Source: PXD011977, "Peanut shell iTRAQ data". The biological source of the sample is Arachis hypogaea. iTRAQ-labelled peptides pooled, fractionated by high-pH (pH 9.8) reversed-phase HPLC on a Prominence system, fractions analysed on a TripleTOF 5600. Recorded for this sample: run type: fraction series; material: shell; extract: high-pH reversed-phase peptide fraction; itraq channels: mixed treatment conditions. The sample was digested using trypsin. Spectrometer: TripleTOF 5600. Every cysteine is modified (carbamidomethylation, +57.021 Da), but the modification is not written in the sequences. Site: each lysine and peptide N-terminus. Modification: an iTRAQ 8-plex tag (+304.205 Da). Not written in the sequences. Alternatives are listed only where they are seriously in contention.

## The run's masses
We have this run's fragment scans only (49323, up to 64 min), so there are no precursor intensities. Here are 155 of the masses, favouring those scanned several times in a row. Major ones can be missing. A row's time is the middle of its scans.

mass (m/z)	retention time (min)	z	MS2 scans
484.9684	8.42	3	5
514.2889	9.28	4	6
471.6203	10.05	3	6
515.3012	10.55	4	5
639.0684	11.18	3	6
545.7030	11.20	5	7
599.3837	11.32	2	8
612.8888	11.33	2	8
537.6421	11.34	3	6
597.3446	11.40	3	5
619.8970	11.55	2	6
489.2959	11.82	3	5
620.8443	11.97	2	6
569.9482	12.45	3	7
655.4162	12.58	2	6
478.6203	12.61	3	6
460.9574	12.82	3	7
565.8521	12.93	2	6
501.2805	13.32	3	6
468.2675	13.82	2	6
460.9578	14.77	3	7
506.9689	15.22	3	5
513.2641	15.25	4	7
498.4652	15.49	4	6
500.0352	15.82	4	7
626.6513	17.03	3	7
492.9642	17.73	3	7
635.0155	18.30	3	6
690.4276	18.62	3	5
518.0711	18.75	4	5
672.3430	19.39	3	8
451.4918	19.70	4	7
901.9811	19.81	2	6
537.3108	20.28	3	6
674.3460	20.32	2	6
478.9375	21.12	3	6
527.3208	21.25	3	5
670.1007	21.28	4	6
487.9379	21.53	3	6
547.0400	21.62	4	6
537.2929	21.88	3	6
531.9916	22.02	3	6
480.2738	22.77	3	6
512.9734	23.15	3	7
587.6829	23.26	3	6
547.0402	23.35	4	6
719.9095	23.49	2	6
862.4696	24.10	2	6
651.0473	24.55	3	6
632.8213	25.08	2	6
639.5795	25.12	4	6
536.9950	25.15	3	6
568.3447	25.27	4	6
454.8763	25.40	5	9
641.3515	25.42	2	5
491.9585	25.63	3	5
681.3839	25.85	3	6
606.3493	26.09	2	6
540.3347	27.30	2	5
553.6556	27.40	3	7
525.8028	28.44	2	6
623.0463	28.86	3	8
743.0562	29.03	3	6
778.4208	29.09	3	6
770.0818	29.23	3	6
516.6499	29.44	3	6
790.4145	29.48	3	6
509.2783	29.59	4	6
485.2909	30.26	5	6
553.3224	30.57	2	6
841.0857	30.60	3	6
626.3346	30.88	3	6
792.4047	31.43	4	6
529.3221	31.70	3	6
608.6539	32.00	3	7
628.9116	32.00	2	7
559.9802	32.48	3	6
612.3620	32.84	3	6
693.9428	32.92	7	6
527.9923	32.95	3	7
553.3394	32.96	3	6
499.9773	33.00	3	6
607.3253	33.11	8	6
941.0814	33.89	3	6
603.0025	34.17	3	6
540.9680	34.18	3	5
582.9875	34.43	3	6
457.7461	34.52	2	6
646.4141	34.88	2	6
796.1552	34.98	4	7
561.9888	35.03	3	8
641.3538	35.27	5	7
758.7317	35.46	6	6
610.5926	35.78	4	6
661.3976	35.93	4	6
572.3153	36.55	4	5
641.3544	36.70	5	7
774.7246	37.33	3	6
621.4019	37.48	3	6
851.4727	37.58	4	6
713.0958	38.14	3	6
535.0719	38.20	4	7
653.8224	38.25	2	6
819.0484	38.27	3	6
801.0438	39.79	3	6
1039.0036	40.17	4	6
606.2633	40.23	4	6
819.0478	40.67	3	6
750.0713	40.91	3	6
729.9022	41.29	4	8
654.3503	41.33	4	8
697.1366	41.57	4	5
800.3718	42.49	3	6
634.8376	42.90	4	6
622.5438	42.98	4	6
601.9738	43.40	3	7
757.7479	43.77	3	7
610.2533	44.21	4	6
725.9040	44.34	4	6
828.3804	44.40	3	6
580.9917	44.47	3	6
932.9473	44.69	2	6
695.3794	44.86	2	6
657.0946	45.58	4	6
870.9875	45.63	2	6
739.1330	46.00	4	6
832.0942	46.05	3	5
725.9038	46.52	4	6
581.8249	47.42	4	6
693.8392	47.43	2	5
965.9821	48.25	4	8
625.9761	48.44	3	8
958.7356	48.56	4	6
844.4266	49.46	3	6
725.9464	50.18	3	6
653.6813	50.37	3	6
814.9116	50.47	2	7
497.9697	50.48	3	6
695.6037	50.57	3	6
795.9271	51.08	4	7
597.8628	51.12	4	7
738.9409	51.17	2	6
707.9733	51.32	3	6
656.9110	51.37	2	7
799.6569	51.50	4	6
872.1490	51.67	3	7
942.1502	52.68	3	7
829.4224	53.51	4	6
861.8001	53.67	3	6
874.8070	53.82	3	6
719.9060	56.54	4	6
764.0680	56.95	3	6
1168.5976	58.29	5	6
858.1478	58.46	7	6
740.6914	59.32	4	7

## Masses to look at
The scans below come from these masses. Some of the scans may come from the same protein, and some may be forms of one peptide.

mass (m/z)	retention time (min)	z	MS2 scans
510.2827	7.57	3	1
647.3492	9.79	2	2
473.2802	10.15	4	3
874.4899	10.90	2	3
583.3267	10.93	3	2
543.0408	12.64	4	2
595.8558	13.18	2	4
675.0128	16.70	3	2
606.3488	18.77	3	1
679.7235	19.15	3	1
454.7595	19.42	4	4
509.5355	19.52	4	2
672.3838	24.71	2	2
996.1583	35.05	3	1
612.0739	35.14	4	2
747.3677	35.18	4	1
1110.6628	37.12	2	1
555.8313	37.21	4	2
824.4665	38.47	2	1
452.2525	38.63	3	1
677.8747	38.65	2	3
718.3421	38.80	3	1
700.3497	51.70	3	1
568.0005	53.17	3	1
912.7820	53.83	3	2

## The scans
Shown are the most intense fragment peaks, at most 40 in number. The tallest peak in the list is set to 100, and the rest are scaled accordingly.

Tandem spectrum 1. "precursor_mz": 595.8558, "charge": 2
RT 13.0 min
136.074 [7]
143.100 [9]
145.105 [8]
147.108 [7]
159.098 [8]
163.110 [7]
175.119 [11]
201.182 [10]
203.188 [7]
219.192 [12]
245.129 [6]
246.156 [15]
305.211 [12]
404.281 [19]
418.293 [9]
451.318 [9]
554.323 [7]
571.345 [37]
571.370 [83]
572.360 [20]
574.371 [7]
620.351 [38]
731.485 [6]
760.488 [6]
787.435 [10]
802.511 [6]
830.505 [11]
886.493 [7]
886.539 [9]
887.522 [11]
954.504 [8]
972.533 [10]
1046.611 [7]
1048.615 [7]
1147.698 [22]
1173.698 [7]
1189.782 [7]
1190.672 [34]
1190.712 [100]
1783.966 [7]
Likeliest peptide: VTDPLVSR (0.95)
From: Serine aminopeptidase S33 domain-containing protein (Ahy_A05g022244, A0A445D078)
Assigned peaks: 620.35 = b3+, 571.35 = y5+, 404.28 = b1+, 305.21 = cleaved tag, 175.12 = y1+, 830.51 = b5+, 787.44 = y7+, 554.32 = y5-NH3+, 245.13 = y2-NH3+

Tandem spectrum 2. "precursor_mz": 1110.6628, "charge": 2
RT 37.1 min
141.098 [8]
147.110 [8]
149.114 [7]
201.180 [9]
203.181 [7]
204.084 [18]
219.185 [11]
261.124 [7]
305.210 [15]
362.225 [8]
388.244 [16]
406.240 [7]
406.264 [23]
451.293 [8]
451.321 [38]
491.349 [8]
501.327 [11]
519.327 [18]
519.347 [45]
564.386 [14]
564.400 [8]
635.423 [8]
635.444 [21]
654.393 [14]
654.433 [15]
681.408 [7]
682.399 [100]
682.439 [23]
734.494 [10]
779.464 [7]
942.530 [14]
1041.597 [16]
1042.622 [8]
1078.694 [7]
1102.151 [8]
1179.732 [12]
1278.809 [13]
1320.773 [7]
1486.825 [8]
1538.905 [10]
Likeliest peptide: TLYPYVTGTSVVALK (0.99)
From: Proteasome subunit beta (Ahy_A05g025710, A0A445D987)
Assigned peaks: 682.40 = b3+, 519.35 = b2+, 451.32 = y1+, 406.26 = b1+, 635.44 = y3+, 1041.60 = b6+, 942.53 = b5+, 1278.81 = y10+, 1179.73 = y9+, 501.33 = b2-H2O+, 1538.91 = y12+, 1102.15 = precursor-NH3++, 491.35 = a2+, 1486.83 = b11+, 564.40 = y2+, 1078.69 = y8+, 779.46 = b4+, 261.12 = int(YP)

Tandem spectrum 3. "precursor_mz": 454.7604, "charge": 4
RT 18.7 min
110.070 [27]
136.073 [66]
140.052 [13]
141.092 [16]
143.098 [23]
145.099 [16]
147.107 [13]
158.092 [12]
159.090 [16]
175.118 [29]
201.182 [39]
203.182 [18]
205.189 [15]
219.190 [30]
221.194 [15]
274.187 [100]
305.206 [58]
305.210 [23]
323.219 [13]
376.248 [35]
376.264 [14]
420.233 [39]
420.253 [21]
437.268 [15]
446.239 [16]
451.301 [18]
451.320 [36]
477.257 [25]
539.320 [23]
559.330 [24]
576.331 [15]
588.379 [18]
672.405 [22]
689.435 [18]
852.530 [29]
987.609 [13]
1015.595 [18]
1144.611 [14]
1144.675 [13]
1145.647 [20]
Likeliest peptide: DKYELIGDVR (0.90)
From: alanine--glyoxylate transaminase (Ahy_B02g061478, A0A445AL94)
Assigned peaks: 274.19 = y2+, 136.07 = imm(Y), 420.23 = b1+, 852.53 = b2+, 175.12 = y1+, 559.33 = y5+, 305.21 = cleaved tag, 672.41 = y6+, 1015.60 = b3+, 446.24 = y4+, 987.61 = a3+, 158.09 = y1-NH3+

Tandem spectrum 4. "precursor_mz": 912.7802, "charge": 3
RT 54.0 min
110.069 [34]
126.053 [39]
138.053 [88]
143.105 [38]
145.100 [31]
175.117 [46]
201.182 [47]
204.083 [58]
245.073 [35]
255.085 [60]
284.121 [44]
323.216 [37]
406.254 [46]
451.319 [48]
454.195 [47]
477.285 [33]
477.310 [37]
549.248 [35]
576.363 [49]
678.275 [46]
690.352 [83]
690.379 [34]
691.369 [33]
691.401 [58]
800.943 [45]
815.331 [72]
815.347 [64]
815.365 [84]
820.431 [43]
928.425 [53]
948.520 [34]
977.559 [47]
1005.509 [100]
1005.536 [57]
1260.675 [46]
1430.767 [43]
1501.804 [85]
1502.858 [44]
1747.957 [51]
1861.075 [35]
Likeliest peptide: TAVDEQGVEDAFELLHEMNER (0.99)
From: Coatomer subunit beta' (Ahy_B09g094791, A0A444XC74)
Assigned peaks: 1005.51 = b7+, 815.35 = y6+, 691.40 = b4+, 928.43 = y7+, 576.36 = b3+, 175.12 = y1+, 678.28 = y5+, 406.25 = b1+, 820.43 = b5+, 549.25 = y4+, 110.07 = imm(H)

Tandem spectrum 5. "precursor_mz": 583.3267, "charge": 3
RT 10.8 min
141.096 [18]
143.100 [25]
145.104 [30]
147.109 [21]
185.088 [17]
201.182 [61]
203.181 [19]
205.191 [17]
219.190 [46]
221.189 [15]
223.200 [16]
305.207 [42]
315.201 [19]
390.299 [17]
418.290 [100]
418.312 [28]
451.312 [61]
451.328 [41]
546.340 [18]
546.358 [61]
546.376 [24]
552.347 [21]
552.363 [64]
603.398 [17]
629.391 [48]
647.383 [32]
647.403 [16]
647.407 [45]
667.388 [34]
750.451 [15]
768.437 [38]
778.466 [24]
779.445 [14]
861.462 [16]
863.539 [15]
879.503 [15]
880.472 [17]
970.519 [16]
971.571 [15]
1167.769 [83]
Likeliest peptide: IQTMTTTDTK (0.99)
From: 4-hydroxy-3-methylbut-2-en-1-yl diphosphate synthase (ferredoxin), chloroplastic (Ahy_A08g039301, A0A445BVW2)
Assigned peaks: 418.29 = b1+, 552.36 = y2+, 546.36 = b2+, 451.31 = y1+, 629.39 = b3-H2O+, 768.44 = y4+, 667.39 = y3+, 390.30 = a1+, 970.52 = y6+, 861.46 = b5-H2O+, 647.40 = b3+, 879.50 = b5+

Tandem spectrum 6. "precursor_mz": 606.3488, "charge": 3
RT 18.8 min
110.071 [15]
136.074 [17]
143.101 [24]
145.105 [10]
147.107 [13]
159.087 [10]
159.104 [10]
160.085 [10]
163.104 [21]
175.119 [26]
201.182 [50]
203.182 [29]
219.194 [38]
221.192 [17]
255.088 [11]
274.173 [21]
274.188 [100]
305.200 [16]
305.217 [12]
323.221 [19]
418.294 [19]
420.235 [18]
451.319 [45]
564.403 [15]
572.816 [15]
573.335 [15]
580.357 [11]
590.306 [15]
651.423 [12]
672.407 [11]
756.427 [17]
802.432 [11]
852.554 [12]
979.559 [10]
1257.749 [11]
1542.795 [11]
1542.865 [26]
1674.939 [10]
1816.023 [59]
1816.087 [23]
Likeliest peptide: DKYELIGDVR as its M+1 isotope (0.98)
From: alanine--glyoxylate transaminase (Ahy_B02g061478, A0A445AL94)
Assigned peaks: 274.19 = y2+, 175.12 = y1+, 1542.87 = b8+, 420.24 = b1+, 136.07 = imm(Y), 572.82 = b4++, 852.55 = b2+, 672.41 = y6+, 1257.75 = b5+

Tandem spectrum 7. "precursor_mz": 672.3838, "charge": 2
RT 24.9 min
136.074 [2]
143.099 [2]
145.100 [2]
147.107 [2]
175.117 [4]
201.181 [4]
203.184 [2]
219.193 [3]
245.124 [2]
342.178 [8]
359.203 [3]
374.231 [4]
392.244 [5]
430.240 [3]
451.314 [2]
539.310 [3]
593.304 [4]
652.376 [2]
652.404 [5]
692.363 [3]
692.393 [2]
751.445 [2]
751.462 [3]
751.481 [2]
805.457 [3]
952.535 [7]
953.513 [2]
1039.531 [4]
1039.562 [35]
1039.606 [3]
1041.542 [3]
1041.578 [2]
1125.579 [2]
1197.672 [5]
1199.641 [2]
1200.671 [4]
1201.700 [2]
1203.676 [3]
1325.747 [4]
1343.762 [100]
Likeliest peptide: SFLVYAPSR (0.99)
From: 1,4-alpha-glucan-branching enzyme 1, chloroplastic/amyloplastic (Ahy_B06g083189, A0A444YPD7)
Assigned peaks: 1343.76 = precursor+, 342.18 = y3-NH3+, 952.54 = y8+, 392.24 = b1+, 652.40 = b3+, 593.30 = y5+, 175.12 = y1+, 359.20 = y3+, 430.24 = y4+, 805.46 = y7+, 539.31 = b2+, 692.36 = y6+, 751.46 = b4+, 136.07 = imm(Y), 245.12 = y2-NH3+

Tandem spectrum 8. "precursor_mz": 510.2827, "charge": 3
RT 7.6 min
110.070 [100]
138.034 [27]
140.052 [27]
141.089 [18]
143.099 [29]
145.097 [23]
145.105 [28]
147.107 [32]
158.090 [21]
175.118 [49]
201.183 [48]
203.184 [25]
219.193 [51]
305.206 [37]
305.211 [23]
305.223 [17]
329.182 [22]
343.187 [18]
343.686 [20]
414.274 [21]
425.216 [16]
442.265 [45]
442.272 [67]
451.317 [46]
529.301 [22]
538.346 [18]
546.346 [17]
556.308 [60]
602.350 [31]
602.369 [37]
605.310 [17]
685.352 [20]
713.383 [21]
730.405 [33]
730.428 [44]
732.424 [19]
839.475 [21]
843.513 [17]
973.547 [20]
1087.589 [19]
Likeliest peptide: HNEIQTVNIR as its M+1 isotope (0.75) or HN[Deamidated]EIQTVNIR (0.05)
From: Coatomer subunit beta' (Ahy_B09g094791, A0A444XC74), if the peptide is right
Assigned peaks (top candidate): 110.07 = imm(H), 442.27 = b1+, 556.31 = b2+, 175.12 = y1+, 730.43 = y6+, 602.37 = y5+, 329.18 = int(QTV), 713.38 = y6-NH3+, 158.09 = y1-NH3+, 414.27 = a1+, 343.69 = b3++ 13C, 685.35 = b3+, 343.19 = b3++, 843.51 = y7+

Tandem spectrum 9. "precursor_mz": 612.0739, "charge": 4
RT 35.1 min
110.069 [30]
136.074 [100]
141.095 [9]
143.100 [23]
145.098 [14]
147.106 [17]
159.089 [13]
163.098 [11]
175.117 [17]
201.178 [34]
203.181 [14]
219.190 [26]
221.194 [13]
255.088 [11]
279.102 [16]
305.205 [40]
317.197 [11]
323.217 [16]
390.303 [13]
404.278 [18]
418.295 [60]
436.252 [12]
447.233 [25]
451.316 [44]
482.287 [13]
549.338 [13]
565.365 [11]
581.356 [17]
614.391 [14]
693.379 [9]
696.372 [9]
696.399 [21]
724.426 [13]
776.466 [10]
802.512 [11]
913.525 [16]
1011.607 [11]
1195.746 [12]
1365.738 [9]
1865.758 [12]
Likeliest peptide: MLVQHVFPEFDSTQGHLR (0.90)
From: Importin N-terminal domain-containing protein (Ahy_A04g017260, A0A445DAJ0)
Assigned peaks: 110.07 = imm(H), 175.12 = y1+, 913.53 = b5+, 482.29 = y4+, 549.34 = b2+, 436.25 = b1+, 776.47 = b4+, 693.38 = b9++

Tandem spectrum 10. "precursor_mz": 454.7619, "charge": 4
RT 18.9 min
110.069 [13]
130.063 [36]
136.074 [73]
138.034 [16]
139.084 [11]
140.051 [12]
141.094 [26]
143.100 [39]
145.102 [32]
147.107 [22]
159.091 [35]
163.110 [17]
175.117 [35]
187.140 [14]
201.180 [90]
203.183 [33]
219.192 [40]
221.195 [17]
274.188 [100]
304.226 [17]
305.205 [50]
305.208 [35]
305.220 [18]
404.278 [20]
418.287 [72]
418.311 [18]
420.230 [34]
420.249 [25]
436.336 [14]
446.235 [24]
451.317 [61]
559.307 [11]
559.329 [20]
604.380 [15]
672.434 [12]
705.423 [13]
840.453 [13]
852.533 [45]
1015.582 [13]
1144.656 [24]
Same precursor as scan 3 and at about the same time. Recurring here: scan 3's b2+, y1+, y2+, y4+ and y5+.
Likeliest peptide: DKYELIGDVR (0.99)
From: alanine--glyoxylate transaminase (Ahy_B02g061478, A0A445AL94)
Assigned peaks: 274.19 = y2+, 136.07 = imm(Y), 852.53 = b2+, 175.12 = y1+, 1144.66 = b4+, 446.24 = y4+, 559.33 = y5+, 705.42 = b7-H2O++

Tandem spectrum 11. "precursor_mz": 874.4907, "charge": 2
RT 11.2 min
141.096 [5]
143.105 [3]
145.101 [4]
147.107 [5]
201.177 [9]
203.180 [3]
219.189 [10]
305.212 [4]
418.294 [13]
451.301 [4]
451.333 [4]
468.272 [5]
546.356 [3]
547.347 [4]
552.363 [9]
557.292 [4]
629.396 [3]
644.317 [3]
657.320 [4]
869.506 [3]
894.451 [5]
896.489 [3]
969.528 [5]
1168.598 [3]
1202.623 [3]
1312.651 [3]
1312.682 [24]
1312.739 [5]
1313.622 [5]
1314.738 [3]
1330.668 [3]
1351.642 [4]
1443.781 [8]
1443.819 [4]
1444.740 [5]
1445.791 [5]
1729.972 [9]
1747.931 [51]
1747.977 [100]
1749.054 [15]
The same neutral mass as scan 5, in a different charge state and at about the same time. The peaks in common include that scan's b1+, b2+ and y2+.
Likeliest peptide: IQTMTTTDTK (0.90)
From: 4-hydroxy-3-methylbut-2-en-1-yl diphosphate synthase (ferredoxin), chloroplastic (Ahy_A08g039301, A0A445BVW2)
Assigned peaks: 1312.68 = y9-H2O+, 418.29 = b1+, 552.36 = y2+, 305.21 = cleaved tag, 657.32 = y9-NH3++, 1202.62 = y8+, 629.40 = b3-H2O+, 1330.67 = y9+, 546.36 = b2+

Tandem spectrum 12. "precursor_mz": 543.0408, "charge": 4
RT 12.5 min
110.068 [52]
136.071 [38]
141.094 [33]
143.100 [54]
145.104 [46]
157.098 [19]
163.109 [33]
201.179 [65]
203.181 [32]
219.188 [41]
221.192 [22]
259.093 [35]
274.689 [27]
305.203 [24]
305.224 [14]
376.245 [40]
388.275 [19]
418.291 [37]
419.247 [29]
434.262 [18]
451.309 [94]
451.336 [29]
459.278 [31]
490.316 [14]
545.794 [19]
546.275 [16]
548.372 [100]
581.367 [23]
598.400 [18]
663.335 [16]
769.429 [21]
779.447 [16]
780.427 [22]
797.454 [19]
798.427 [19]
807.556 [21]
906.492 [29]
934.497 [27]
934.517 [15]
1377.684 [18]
Likeliest peptide: IYESHVGMSSPEPK (0.90)
From: a variant or close relative of 1,4-alpha-glucan-branching enzyme 1, chloroplastic/amyloplastic (Ahy_B06g083189, A0A444YPD7)
Assigned peaks: 548.37 = y2+, 110.07 = imm(H), 418.29 = b1+, 906.49 = a5+, 274.69 = y2++, 934.50 = b5+, 581.37 = b2+, 545.79 = b7++, 1377.68 = b10-H2O+

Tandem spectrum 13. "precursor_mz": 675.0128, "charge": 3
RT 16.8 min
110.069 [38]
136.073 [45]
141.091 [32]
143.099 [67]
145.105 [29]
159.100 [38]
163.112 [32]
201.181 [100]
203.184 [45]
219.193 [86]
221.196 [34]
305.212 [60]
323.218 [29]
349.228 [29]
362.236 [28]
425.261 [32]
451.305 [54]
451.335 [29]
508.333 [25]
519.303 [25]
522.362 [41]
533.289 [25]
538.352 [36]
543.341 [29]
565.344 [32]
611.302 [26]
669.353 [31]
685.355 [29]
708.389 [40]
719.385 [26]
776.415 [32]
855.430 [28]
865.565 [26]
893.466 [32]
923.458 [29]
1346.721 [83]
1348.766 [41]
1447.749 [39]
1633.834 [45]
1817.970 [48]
Likeliest peptide: NNWGFSSADDSSK (0.45)
From: PUM-HD domain-containing protein (Ahy_B04g070625, A0A444ZI14), if the peptide is right
Assigned peaks: 305.21 = cleaved tag, 538.35 = y2+, 776.42 = b4+, 923.46 = b5+, 855.43 = y5+, 719.39 = b3+, 533.29 = b2+

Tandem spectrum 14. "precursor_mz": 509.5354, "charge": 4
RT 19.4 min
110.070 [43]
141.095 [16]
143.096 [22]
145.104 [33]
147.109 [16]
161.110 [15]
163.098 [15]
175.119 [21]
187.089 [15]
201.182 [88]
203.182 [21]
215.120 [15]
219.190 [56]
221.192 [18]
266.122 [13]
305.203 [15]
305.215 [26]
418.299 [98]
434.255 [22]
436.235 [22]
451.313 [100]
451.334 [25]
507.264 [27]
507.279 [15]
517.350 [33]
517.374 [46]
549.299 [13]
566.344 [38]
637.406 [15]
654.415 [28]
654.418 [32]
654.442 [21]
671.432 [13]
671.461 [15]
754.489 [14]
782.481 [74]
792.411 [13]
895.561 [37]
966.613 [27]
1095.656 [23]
Likeliest peptide: LVHQLAESTDADK (0.99)
From: Cupin type-1 domain-containing protein (Ahy_B06g081675, A0A444YLR8)
Assigned peaks: 451.31 = y1+, 418.30 = b1+, 782.48 = b4+, 517.37 = b2+, 110.07 = imm(H), 566.34 = y2+, 895.56 = b5+, 654.42 = b3+, 966.61 = b6+, 1095.66 = b7+, 754.49 = a4+, 266.12 = int(HQ)

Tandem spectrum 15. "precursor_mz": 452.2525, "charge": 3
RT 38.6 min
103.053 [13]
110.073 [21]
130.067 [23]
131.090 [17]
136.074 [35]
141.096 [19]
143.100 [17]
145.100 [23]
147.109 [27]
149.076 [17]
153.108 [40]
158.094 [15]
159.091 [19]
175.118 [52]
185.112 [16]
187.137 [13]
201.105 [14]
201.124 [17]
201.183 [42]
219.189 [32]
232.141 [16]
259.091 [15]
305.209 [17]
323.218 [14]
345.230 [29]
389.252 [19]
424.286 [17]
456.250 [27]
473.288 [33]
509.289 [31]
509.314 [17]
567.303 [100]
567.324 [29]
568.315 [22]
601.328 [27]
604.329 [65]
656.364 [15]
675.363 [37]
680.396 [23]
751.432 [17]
Likeliest peptide: FDLAMQLGR (0.99)
From: Coatomer subunit beta' (Ahy_B09g094791, A0A444XC74)
Assigned peaks: 567.30 = b2+, 604.33 = y5+, 175.12 = y1+, 675.36 = y6+, 473.29 = y4+, 345.23 = y3+, 456.25 = y4-NH3+, 680.40 = b3+, 424.29 = a1+, 751.43 = b4+, 232.14 = y2+, 158.09 = y1-NH3+

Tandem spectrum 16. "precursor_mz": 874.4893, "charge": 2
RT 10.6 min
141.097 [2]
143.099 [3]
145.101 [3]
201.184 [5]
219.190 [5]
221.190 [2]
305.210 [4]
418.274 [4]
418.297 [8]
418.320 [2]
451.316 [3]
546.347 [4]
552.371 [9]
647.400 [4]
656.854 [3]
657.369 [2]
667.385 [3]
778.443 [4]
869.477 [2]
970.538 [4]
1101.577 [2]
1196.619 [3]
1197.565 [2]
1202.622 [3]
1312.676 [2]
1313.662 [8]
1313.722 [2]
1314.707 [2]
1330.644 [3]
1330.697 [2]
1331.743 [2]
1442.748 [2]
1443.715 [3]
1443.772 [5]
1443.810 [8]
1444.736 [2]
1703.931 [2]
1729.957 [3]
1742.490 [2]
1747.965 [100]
Same precursor as scan 11. Shared peaks include scan 11's b1+, b2+, y2+, y8+ and y9+.
Likeliest peptide: IQTMTTTDTK (0.99)
From: 4-hydroxy-3-methylbut-2-en-1-yl diphosphate synthase (ferredoxin), chloroplastic (Ahy_A08g039301, A0A445BVW2)
Assigned peaks: 1747.97 = precursor+, 552.37 = y2+, 1313.66 = y9-NH3+, 418.30 = b1+, 305.21 = cleaved tag, 647.40 = b3+, 778.44 = b4+, 546.35 = b2+, 970.54 = y6+, 1196.62 = b8+, 451.32 = y1+, 667.39 = y3+, 1202.62 = y8+, 1330.70 = y9+, 1101.58 = y7+, 869.48 = y5+, 1312.68 = y9-H2O+

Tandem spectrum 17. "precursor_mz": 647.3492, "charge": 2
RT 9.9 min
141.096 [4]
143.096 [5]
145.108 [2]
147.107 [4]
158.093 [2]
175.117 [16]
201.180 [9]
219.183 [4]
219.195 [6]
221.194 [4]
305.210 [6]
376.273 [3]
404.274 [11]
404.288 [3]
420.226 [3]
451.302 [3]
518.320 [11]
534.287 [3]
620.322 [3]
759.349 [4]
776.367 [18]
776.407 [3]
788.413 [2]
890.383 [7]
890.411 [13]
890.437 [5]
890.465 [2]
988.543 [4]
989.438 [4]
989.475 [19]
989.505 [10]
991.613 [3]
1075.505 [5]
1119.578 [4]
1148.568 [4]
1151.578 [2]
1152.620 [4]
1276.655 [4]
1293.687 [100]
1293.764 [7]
Likeliest peptide: VNPGNFADR (0.90)
From: 4-hydroxy-3-methylbut-2-en-1-yl diphosphate synthase (ferredoxin), chloroplastic (Ahy_A08g039301, A0A445BVW2)
Assigned peaks: 1293.69 = precursor+, 776.37 = y7+, 175.12 = y1+, 890.41 = y8+, 404.27 = b1+, 518.32 = b2+, 305.21 = cleaved tag, 1119.58 = b8+, 759.35 = y7-NH3+, 158.09 = y1-NH3+

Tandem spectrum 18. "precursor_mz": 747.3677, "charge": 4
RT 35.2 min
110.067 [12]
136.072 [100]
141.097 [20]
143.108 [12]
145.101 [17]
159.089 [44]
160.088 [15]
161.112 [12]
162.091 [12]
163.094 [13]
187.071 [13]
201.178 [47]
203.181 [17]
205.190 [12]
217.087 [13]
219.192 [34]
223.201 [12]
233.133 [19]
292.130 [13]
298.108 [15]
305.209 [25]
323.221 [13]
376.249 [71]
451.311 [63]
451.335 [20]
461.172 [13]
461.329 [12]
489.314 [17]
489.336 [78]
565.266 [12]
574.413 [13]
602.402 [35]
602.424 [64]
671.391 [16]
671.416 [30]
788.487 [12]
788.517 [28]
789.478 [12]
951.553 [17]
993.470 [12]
Likeliest peptide: ALLWYQGESDTSSEEDAEGYK (0.90)
From: Putative carbohydrate esterase (Ahy_B09g099961, A0A444XVD5)
Assigned peaks: 136.07 = imm(Y), 489.34 = b2+, 376.25 = b1+, 602.42 = b3+, 451.31 = y1+, 159.09 = imm(W), 305.21 = cleaved tag, 951.55 = b5+, 671.39 = y3+, 574.41 = a3+, 788.49 = b4+, 461.33 = a2+

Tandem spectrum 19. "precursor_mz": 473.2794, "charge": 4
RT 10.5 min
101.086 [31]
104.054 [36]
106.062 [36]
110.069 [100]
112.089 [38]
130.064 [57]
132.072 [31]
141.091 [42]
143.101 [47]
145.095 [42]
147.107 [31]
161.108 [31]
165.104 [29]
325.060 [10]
Likeliest peptide: AILDAFIYFVTLVT (0.35)
From: Phototropin (DS421_19g665250, A0A6B9VEZ7), if the peptide is right
Assigned peaks: none

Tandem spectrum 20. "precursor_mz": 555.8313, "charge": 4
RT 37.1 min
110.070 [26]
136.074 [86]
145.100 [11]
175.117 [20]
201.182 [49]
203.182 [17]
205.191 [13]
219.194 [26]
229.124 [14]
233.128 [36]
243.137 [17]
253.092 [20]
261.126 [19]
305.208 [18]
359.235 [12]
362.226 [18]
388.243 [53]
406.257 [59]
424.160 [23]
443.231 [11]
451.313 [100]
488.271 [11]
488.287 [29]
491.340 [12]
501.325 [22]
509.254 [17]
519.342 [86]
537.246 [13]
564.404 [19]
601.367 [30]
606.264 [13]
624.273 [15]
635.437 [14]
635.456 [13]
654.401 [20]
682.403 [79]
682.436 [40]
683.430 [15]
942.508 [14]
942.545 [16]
Same neutral mass as scan 2, at another charge and at about the same time. Shared peaks include that scan's b1+, b2+, b3+, y1+, y2+ and y3+.
Likeliest peptide: TLYPYVTGTSVVALK (0.99)
From: Proteasome subunit beta (Ahy_A05g025710, A0A445D987)
Assigned peaks: 451.31 = y1+, 136.07 = imm(Y), 519.34 = b2+, 682.40 = b3+, 406.26 = b1+, 501.33 = b2-H2O+, 654.40 = a3+, 564.40 = y2+, 305.21 = cleaved tag, 635.44 = y3+, 942.51 = b5+, 359.24 = y4-NH3++, 491.34 = a2+

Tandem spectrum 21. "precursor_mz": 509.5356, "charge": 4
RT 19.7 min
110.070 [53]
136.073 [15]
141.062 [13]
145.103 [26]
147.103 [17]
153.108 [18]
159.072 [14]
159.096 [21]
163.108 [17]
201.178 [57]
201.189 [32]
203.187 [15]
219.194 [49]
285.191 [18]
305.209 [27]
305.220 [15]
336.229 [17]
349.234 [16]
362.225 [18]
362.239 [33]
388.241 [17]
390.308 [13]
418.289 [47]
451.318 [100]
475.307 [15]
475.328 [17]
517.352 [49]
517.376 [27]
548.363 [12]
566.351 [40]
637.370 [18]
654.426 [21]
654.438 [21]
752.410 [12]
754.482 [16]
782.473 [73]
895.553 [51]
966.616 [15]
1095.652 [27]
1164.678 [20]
The same precursor as scan 14 and at about the same time. The peaks in common include scan 14's b1+, b3+, b4+, b5+, b6+, b7+, y1+ and y2+.
Likeliest peptide: LVHQLAESTDADK (0.99)
From: Cupin type-1 domain-containing protein (Ahy_B06g081675, A0A444YLR8)
Assigned peaks: 451.32 = y1+, 782.47 = b4+, 110.07 = imm(H), 895.55 = b5+, 418.29 = b1+, 566.35 = y2+, 1095.65 = b7+, 654.43 = b3+, 1164.68 = b8-H2O+, 637.37 = y3+, 966.62 = b6+, 390.31 = a1+, 752.41 = y4+

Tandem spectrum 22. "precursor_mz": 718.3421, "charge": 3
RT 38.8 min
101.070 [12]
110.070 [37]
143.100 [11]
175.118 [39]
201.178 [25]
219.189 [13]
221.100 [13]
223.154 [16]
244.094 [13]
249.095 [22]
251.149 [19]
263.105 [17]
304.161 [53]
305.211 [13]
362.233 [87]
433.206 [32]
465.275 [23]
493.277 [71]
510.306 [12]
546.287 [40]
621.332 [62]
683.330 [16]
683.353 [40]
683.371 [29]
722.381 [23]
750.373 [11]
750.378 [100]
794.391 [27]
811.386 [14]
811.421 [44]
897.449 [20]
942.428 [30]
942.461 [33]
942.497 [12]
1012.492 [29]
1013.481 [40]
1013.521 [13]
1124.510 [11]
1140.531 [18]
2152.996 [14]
Likeliest peptide: GMQEFDQAMQHLEER (0.99)
From: 1,4-alpha-glucan-branching enzyme 1, chloroplastic/amyloplastic (Ahy_B06g083189, A0A444YPD7)
Assigned peaks: 750.38 = b4+, 362.23 = b1+, 493.28 = b2+, 621.33 = b3+, 304.16 = y2+, 811.42 = y6+, 546.29 = y4+, 683.35 = y5+, 1013.48 = y8+, 175.12 = y1+, 110.07 = imm(H), 942.46 = y7+, 433.21 = y3+, 794.39 = y6-NH3+, 722.38 = a4+, 465.28 = a2+, 897.45 = b5+, 251.15 = int(HL), 1140.53 = b7+, 263.11 = int(FD), 223.15 = int(HL-CO), 244.09 = int(DQ), 305.21 = cleaved tag, 101.07 = imm(Q), 1124.51 = y9-NH3+

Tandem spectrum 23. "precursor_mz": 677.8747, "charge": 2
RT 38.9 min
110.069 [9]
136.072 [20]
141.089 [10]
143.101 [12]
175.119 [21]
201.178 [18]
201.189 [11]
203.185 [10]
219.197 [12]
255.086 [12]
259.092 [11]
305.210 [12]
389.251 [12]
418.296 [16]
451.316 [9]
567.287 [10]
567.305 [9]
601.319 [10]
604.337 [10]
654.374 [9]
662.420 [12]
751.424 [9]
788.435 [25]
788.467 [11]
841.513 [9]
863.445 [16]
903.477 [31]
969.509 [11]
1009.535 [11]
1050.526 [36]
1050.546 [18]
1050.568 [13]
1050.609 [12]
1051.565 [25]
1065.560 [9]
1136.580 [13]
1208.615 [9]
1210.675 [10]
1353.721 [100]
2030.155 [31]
The same neutral mass as scan 15, in a different charge state and at about the same time. Recurring here: scan 15's b2+, b4+ and y1+.
Likeliest peptide: FDLAMQLGR (0.90)
From: Coatomer subunit beta' (Ahy_B09g094791, A0A444XC74)
Assigned peaks: 903.48 = y8+, 788.44 = y7+, 175.12 = y1+, 305.21 = cleaved tag, 567.31 = b2+, 751.42 = b4+

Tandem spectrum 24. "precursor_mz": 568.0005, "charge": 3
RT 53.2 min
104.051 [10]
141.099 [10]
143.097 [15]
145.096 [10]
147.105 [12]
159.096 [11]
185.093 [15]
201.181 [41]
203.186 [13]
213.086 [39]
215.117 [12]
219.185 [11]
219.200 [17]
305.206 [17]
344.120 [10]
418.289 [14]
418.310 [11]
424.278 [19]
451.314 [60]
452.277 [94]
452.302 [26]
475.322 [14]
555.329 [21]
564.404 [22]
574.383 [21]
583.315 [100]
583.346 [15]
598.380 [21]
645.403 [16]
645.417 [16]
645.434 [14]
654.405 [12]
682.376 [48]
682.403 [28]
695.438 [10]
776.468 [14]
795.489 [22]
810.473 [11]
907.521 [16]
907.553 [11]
Likeliest peptide: FMVIPDMLK (0.99)
From: Small nuclear ribonucleoprotein Sm D3 (Ahy_B02g060913, A0A445AJK8)
Assigned peaks: 583.32 = b2+, 452.28 = b1+, 451.31 = y1+, 213.09 = int(PD), 682.40 = b3+, 795.49 = b4+, 564.40 = y2+, 555.33 = a2+, 424.28 = a1+, 907.52 = y5+, 185.09 = int(PD-CO), 654.41 = a3+, 810.47 = y4+, 104.05 = imm(M), 695.44 = y3+

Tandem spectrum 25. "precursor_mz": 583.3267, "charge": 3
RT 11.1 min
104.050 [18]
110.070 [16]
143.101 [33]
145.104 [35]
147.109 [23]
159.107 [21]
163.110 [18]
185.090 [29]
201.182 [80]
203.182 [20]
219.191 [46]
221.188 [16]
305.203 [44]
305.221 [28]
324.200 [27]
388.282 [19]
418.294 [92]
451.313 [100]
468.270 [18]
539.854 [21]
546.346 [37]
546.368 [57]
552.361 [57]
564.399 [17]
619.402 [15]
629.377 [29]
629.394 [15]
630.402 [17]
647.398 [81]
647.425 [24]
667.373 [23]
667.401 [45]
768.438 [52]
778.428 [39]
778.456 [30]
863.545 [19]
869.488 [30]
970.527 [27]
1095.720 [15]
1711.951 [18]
Same precursor as scan 5 and at about the same time. Shared peaks include that scan's b1+, b2+, b3+, y1+, y2+, y3+, y4+ and y6+.
Likeliest peptide: IQTMTTTDTK (0.99)
From: 4-hydroxy-3-methylbut-2-en-1-yl diphosphate synthase (ferredoxin), chloroplastic (Ahy_A08g039301, A0A445BVW2)
Assigned peaks: 451.31 = y1+, 418.29 = b1+, 647.40 = b3+, 552.36 = y2+, 768.44 = y4+, 667.40 = y3+, 546.35 = b2+, 778.46 = b4+, 869.49 = y5+, 970.53 = y6+, 104.05 = imm(M), 619.40 = a3+, 629.39 = b3-H2O+

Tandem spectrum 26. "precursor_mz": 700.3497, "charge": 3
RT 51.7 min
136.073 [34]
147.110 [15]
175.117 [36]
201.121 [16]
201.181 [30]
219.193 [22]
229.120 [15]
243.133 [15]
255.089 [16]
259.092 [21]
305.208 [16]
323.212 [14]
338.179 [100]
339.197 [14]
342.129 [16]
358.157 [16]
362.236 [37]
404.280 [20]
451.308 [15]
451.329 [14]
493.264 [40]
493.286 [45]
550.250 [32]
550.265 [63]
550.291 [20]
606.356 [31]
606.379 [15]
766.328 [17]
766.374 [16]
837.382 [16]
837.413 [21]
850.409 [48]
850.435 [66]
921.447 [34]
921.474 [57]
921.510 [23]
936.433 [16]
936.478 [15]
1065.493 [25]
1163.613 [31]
Likeliest peptide: GMIEDALEVATDPDYR (0.99)
From: Coatomer subunit beta' (Ahy_B09g094791, A0A444XC74)
Assigned peaks: 338.18 = y2+, 850.44 = b5+, 550.27 = y4+, 921.47 = b6+, 493.29 = b2+, 362.24 = b1+, 175.12 = y1+, 136.07 = imm(Y), 1163.61 = b8+, 606.36 = b3+, 1065.49 = y9+, 766.33 = y6+, 837.38 = y7+, 936.43 = y8+, 243.13 = int(IE), 229.12 = int(EV)

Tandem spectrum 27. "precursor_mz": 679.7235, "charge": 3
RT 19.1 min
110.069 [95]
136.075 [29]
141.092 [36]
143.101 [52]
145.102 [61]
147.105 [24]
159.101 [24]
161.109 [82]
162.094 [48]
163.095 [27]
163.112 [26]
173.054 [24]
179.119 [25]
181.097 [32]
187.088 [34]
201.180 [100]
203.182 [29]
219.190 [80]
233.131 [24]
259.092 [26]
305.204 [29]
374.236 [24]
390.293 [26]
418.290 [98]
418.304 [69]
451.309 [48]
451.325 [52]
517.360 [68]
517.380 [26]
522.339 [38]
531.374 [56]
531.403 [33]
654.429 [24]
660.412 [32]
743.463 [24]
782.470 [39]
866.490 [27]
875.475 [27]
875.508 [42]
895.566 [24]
Likeliest peptide: LVHQLAESTDADK as its M+2 isotope (0.98)
From: Cupin type-1 domain-containing protein (Ahy_B06g081675, A0A444YLR8)
Assigned peaks: 418.29 = b1+, 110.07 = imm(H), 517.36 = b2+, 451.33 = y1+, 782.47 = b4+, 390.29 = a1+, 654.43 = b3+, 895.57 = b5+

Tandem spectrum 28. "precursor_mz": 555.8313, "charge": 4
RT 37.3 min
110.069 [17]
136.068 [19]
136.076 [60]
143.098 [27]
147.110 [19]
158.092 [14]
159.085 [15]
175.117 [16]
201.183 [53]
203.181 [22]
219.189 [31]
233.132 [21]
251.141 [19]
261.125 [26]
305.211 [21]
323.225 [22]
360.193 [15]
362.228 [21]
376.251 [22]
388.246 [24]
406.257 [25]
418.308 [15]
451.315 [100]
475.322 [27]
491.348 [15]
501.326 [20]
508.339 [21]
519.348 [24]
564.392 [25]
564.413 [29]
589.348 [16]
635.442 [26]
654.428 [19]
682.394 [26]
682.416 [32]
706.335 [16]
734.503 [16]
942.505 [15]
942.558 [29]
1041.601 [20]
Same precursor as scan 20 and at about the same time. The peaks in common include that scan's b1+, b2+, b3+, y1+, y2+ and y3+.
Likeliest peptide: TLYPYVTGTSVVALK (0.99)
From: Proteasome subunit beta (Ahy_A05g025710, A0A445D987)
Assigned peaks: 451.32 = y1+, 136.08 = imm(Y), 682.42 = b3+, 635.44 = y3+, 406.26 = b1+, 564.39 = y2+, 519.35 = b2+, 305.21 = cleaved tag, 501.33 = b2-H2O+, 1041.60 = b6+, 734.50 = y4+, 491.35 = a2+, 360.19 = int(PYV)

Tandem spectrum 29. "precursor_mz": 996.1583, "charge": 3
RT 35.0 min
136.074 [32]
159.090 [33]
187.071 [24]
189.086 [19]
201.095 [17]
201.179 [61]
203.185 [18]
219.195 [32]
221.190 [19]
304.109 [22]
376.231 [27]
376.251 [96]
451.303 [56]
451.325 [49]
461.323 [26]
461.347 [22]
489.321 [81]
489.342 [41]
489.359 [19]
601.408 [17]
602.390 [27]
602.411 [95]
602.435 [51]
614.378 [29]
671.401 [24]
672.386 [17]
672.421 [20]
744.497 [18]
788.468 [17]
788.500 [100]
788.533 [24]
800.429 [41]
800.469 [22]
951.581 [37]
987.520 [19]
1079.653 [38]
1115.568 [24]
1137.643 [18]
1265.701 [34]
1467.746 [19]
The same neutral mass as scan 18, at another charge and at about the same time. The peaks in common include scan 18's b1+, b2+, b3+, b4+ and y3+.
Likeliest peptide: ALLWYQGESDTSSEEDAEGYK (0.99)
From: Putative carbohydrate esterase (Ahy_B09g099961, A0A444XVD5)
Assigned peaks: 788.50 = b4+, 376.25 = b1+, 602.41 = b3+, 451.33 = y1+, 489.34 = b2+, 1265.70 = b8+, 159.09 = imm(W), 136.07 = imm(Y), 614.38 = y2+, 671.40 = y3+, 1115.57 = y7+, 187.07 = int(GE), 461.35 = a2+, 189.09 = int(TS), 1467.75 = b10+

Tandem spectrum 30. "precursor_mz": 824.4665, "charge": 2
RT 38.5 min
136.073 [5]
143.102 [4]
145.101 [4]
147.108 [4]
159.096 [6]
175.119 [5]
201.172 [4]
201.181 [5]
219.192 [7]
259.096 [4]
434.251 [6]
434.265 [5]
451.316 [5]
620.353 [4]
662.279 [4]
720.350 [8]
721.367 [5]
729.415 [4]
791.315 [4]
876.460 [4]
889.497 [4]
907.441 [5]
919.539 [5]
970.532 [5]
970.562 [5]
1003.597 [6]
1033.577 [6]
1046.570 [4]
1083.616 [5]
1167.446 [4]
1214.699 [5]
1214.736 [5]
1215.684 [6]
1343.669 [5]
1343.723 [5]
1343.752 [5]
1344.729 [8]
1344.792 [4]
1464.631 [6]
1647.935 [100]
Likeliest peptide: EMLAGINPVMIR (0.90)
From: Lipoxygenase (Ahy_B09g096557, A0A444XLJ3)
Assigned peaks: 1647.94 = precursor+, 1033.58 = b7+, 434.25 = b1+, 175.12 = y1+, 1083.62 = y10+, 1214.70 = y11+, 970.56 = y9+, 1343.72 = b10-NH3+, 919.54 = b6+, 729.42 = y6+

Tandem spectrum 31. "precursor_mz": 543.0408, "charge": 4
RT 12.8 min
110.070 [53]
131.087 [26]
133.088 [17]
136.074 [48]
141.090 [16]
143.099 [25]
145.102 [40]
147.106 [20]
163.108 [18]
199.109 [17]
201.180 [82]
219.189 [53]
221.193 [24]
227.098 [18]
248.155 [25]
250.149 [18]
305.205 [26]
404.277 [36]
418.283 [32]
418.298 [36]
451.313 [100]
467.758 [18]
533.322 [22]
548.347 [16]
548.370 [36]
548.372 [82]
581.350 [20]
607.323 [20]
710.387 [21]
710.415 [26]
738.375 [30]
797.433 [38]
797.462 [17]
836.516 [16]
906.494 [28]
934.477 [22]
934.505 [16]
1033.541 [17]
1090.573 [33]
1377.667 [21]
The same precursor as scan 12 and at about the same time. Recurring here: scan 12's b1+, b5+ and y2+.
Likeliest peptide: IYESHVGMSSPEPK (0.99)
From: a variant or close relative of 1,4-alpha-glucan-branching enzyme 1, chloroplastic/amyloplastic (Ahy_B06g083189, A0A444YPD7)
Assigned peaks: 451.31 = y1+, 110.07 = imm(H), 136.07 = imm(Y), 797.43 = b4+, 548.37 = y2+, 418.30 = b1+, 1090.57 = b7+, 906.49 = a5+, 710.42 = b3+, 1377.67 = b10-H2O+, 581.35 = b2+, 467.76 = b5++, 934.51 = b5+

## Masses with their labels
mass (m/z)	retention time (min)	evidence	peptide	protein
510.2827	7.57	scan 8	HNEIQTVNIR as its M+1 isotope (uncertain)	Coatomer subunit beta' (A0A444XC74), if the peptide is right
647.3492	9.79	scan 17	VNPGNFADR	4-hydroxy-3-methylbut-2-en-1-yl diphosphate synthase (ferredoxin), chloroplastic (A0A445BVW2)
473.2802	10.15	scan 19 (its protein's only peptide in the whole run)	AILDAFIYFVTLVT (only a guess)	Phototropin (A0A6B9VEZ7), if the peptide is right (rests on one peptide)
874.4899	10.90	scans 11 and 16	IQTMTTTDTK	4-hydroxy-3-methylbut-2-en-1-yl diphosphate synthase (ferredoxin), chloroplastic (A0A445BVW2)
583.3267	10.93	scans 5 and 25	IQTMTTTDTK	4-hydroxy-3-methylbut-2-en-1-yl diphosphate synthase (ferredoxin), chloroplastic (A0A445BVW2)
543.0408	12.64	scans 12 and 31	IYESHVGMSSPEPK	a variant or close relative of 1,4-alpha-glucan-branching enzyme 1, chloroplastic/amyloplastic (A0A444YPD7)
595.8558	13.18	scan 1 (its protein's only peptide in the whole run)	VTDPLVSR	Serine aminopeptidase S33 domain-containing protein (A0A445D078) (rests on one peptide)
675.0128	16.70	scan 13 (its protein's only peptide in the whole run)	NNWGFSSADDSSK (only a guess)	PUM-HD domain-containing protein (A0A444ZI14), if the peptide is right (rests on one peptide)
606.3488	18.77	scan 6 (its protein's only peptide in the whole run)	DKYELIGDVR as its M+1 isotope	alanine--glyoxylate transaminase (A0A445AL94) (rests on one peptide)
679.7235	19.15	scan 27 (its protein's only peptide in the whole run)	LVHQLAESTDADK as its M+2 isotope	Cupin type-1 domain-containing protein (A0A444YLR8) (rests on one peptide)
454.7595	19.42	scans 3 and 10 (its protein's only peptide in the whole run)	DKYELIGDVR	alanine--glyoxylate transaminase (A0A445AL94) (rests on one peptide)
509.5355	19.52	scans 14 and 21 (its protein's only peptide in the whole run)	LVHQLAESTDADK	Cupin type-1 domain-containing protein (A0A444YLR8) (rests on one peptide)
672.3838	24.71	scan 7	SFLVYAPSR	1,4-alpha-glucan-branching enzyme 1, chloroplastic/amyloplastic (A0A444YPD7)
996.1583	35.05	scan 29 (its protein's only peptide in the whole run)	ALLWYQGESDTSSEEDAEGYK	Putative carbohydrate esterase (A0A444XVD5) (rests on one peptide)
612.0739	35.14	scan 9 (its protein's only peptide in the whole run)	MLVQHVFPEFDSTQGHLR	Importin N-terminal domain-containing protein (A0A445DAJ0) (rests on one peptide)
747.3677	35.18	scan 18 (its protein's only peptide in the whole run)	ALLWYQGESDTSSEEDAEGYK	Putative carbohydrate esterase (A0A444XVD5) (rests on one peptide)
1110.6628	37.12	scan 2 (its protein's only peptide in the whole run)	TLYPYVTGTSVVALK	Proteasome subunit beta (A0A445D987) (rests on one peptide)
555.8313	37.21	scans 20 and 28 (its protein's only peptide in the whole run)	TLYPYVTGTSVVALK	Proteasome subunit beta (A0A445D987) (rests on one peptide)
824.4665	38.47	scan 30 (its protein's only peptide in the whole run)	EMLAGINPVMIR	Lipoxygenase (A0A444XLJ3) (rests on one peptide)
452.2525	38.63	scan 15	FDLAMQLGR	Coatomer subunit beta' (A0A444XC74)
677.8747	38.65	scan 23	FDLAMQLGR	Coatomer subunit beta' (A0A444XC74)
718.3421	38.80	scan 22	GMQEFDQAMQHLEER	1,4-alpha-glucan-branching enzyme 1, chloroplastic/amyloplastic (A0A444YPD7)
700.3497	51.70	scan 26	GMIEDALEVATDPDYR	Coatomer subunit beta' (A0A444XC74)
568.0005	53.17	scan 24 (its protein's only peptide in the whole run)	FMVIPDMLK	Small nuclear ribonucleoprotein Sm D3 (A0A445AJK8) (rests on one peptide)
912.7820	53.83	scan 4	TAVDEQGVEDAFELLHEMNER	Coatomer subunit beta' (A0A444XC74)

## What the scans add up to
- Scans 4, 15, 23 and 26: 3 peptides of Coatomer subunit beta' (Ahy_B09g094791, A0A444XC74). These scans cover residues 541-561 and 667-691 of its 947 residues. Scan 8 may belong here too.
- Scans 5, 11, 16, 17 and 25: 2 peptides of 4-hydroxy-3-methylbut-2-en-1-yl diphosphate synthase (ferredoxin), chloroplastic (Ahy_A08g039301, A0A445BVW2). These scans cover residues 177-186 and 258-266 of its 812 residues.
- Scans 7, 12, 22 and 31: 3 peptides of 1,4-alpha-glucan-branching enzyme 1, chloroplastic/amyloplastic (Ahy_B06g083189, A0A444YPD7) or of its close relatives.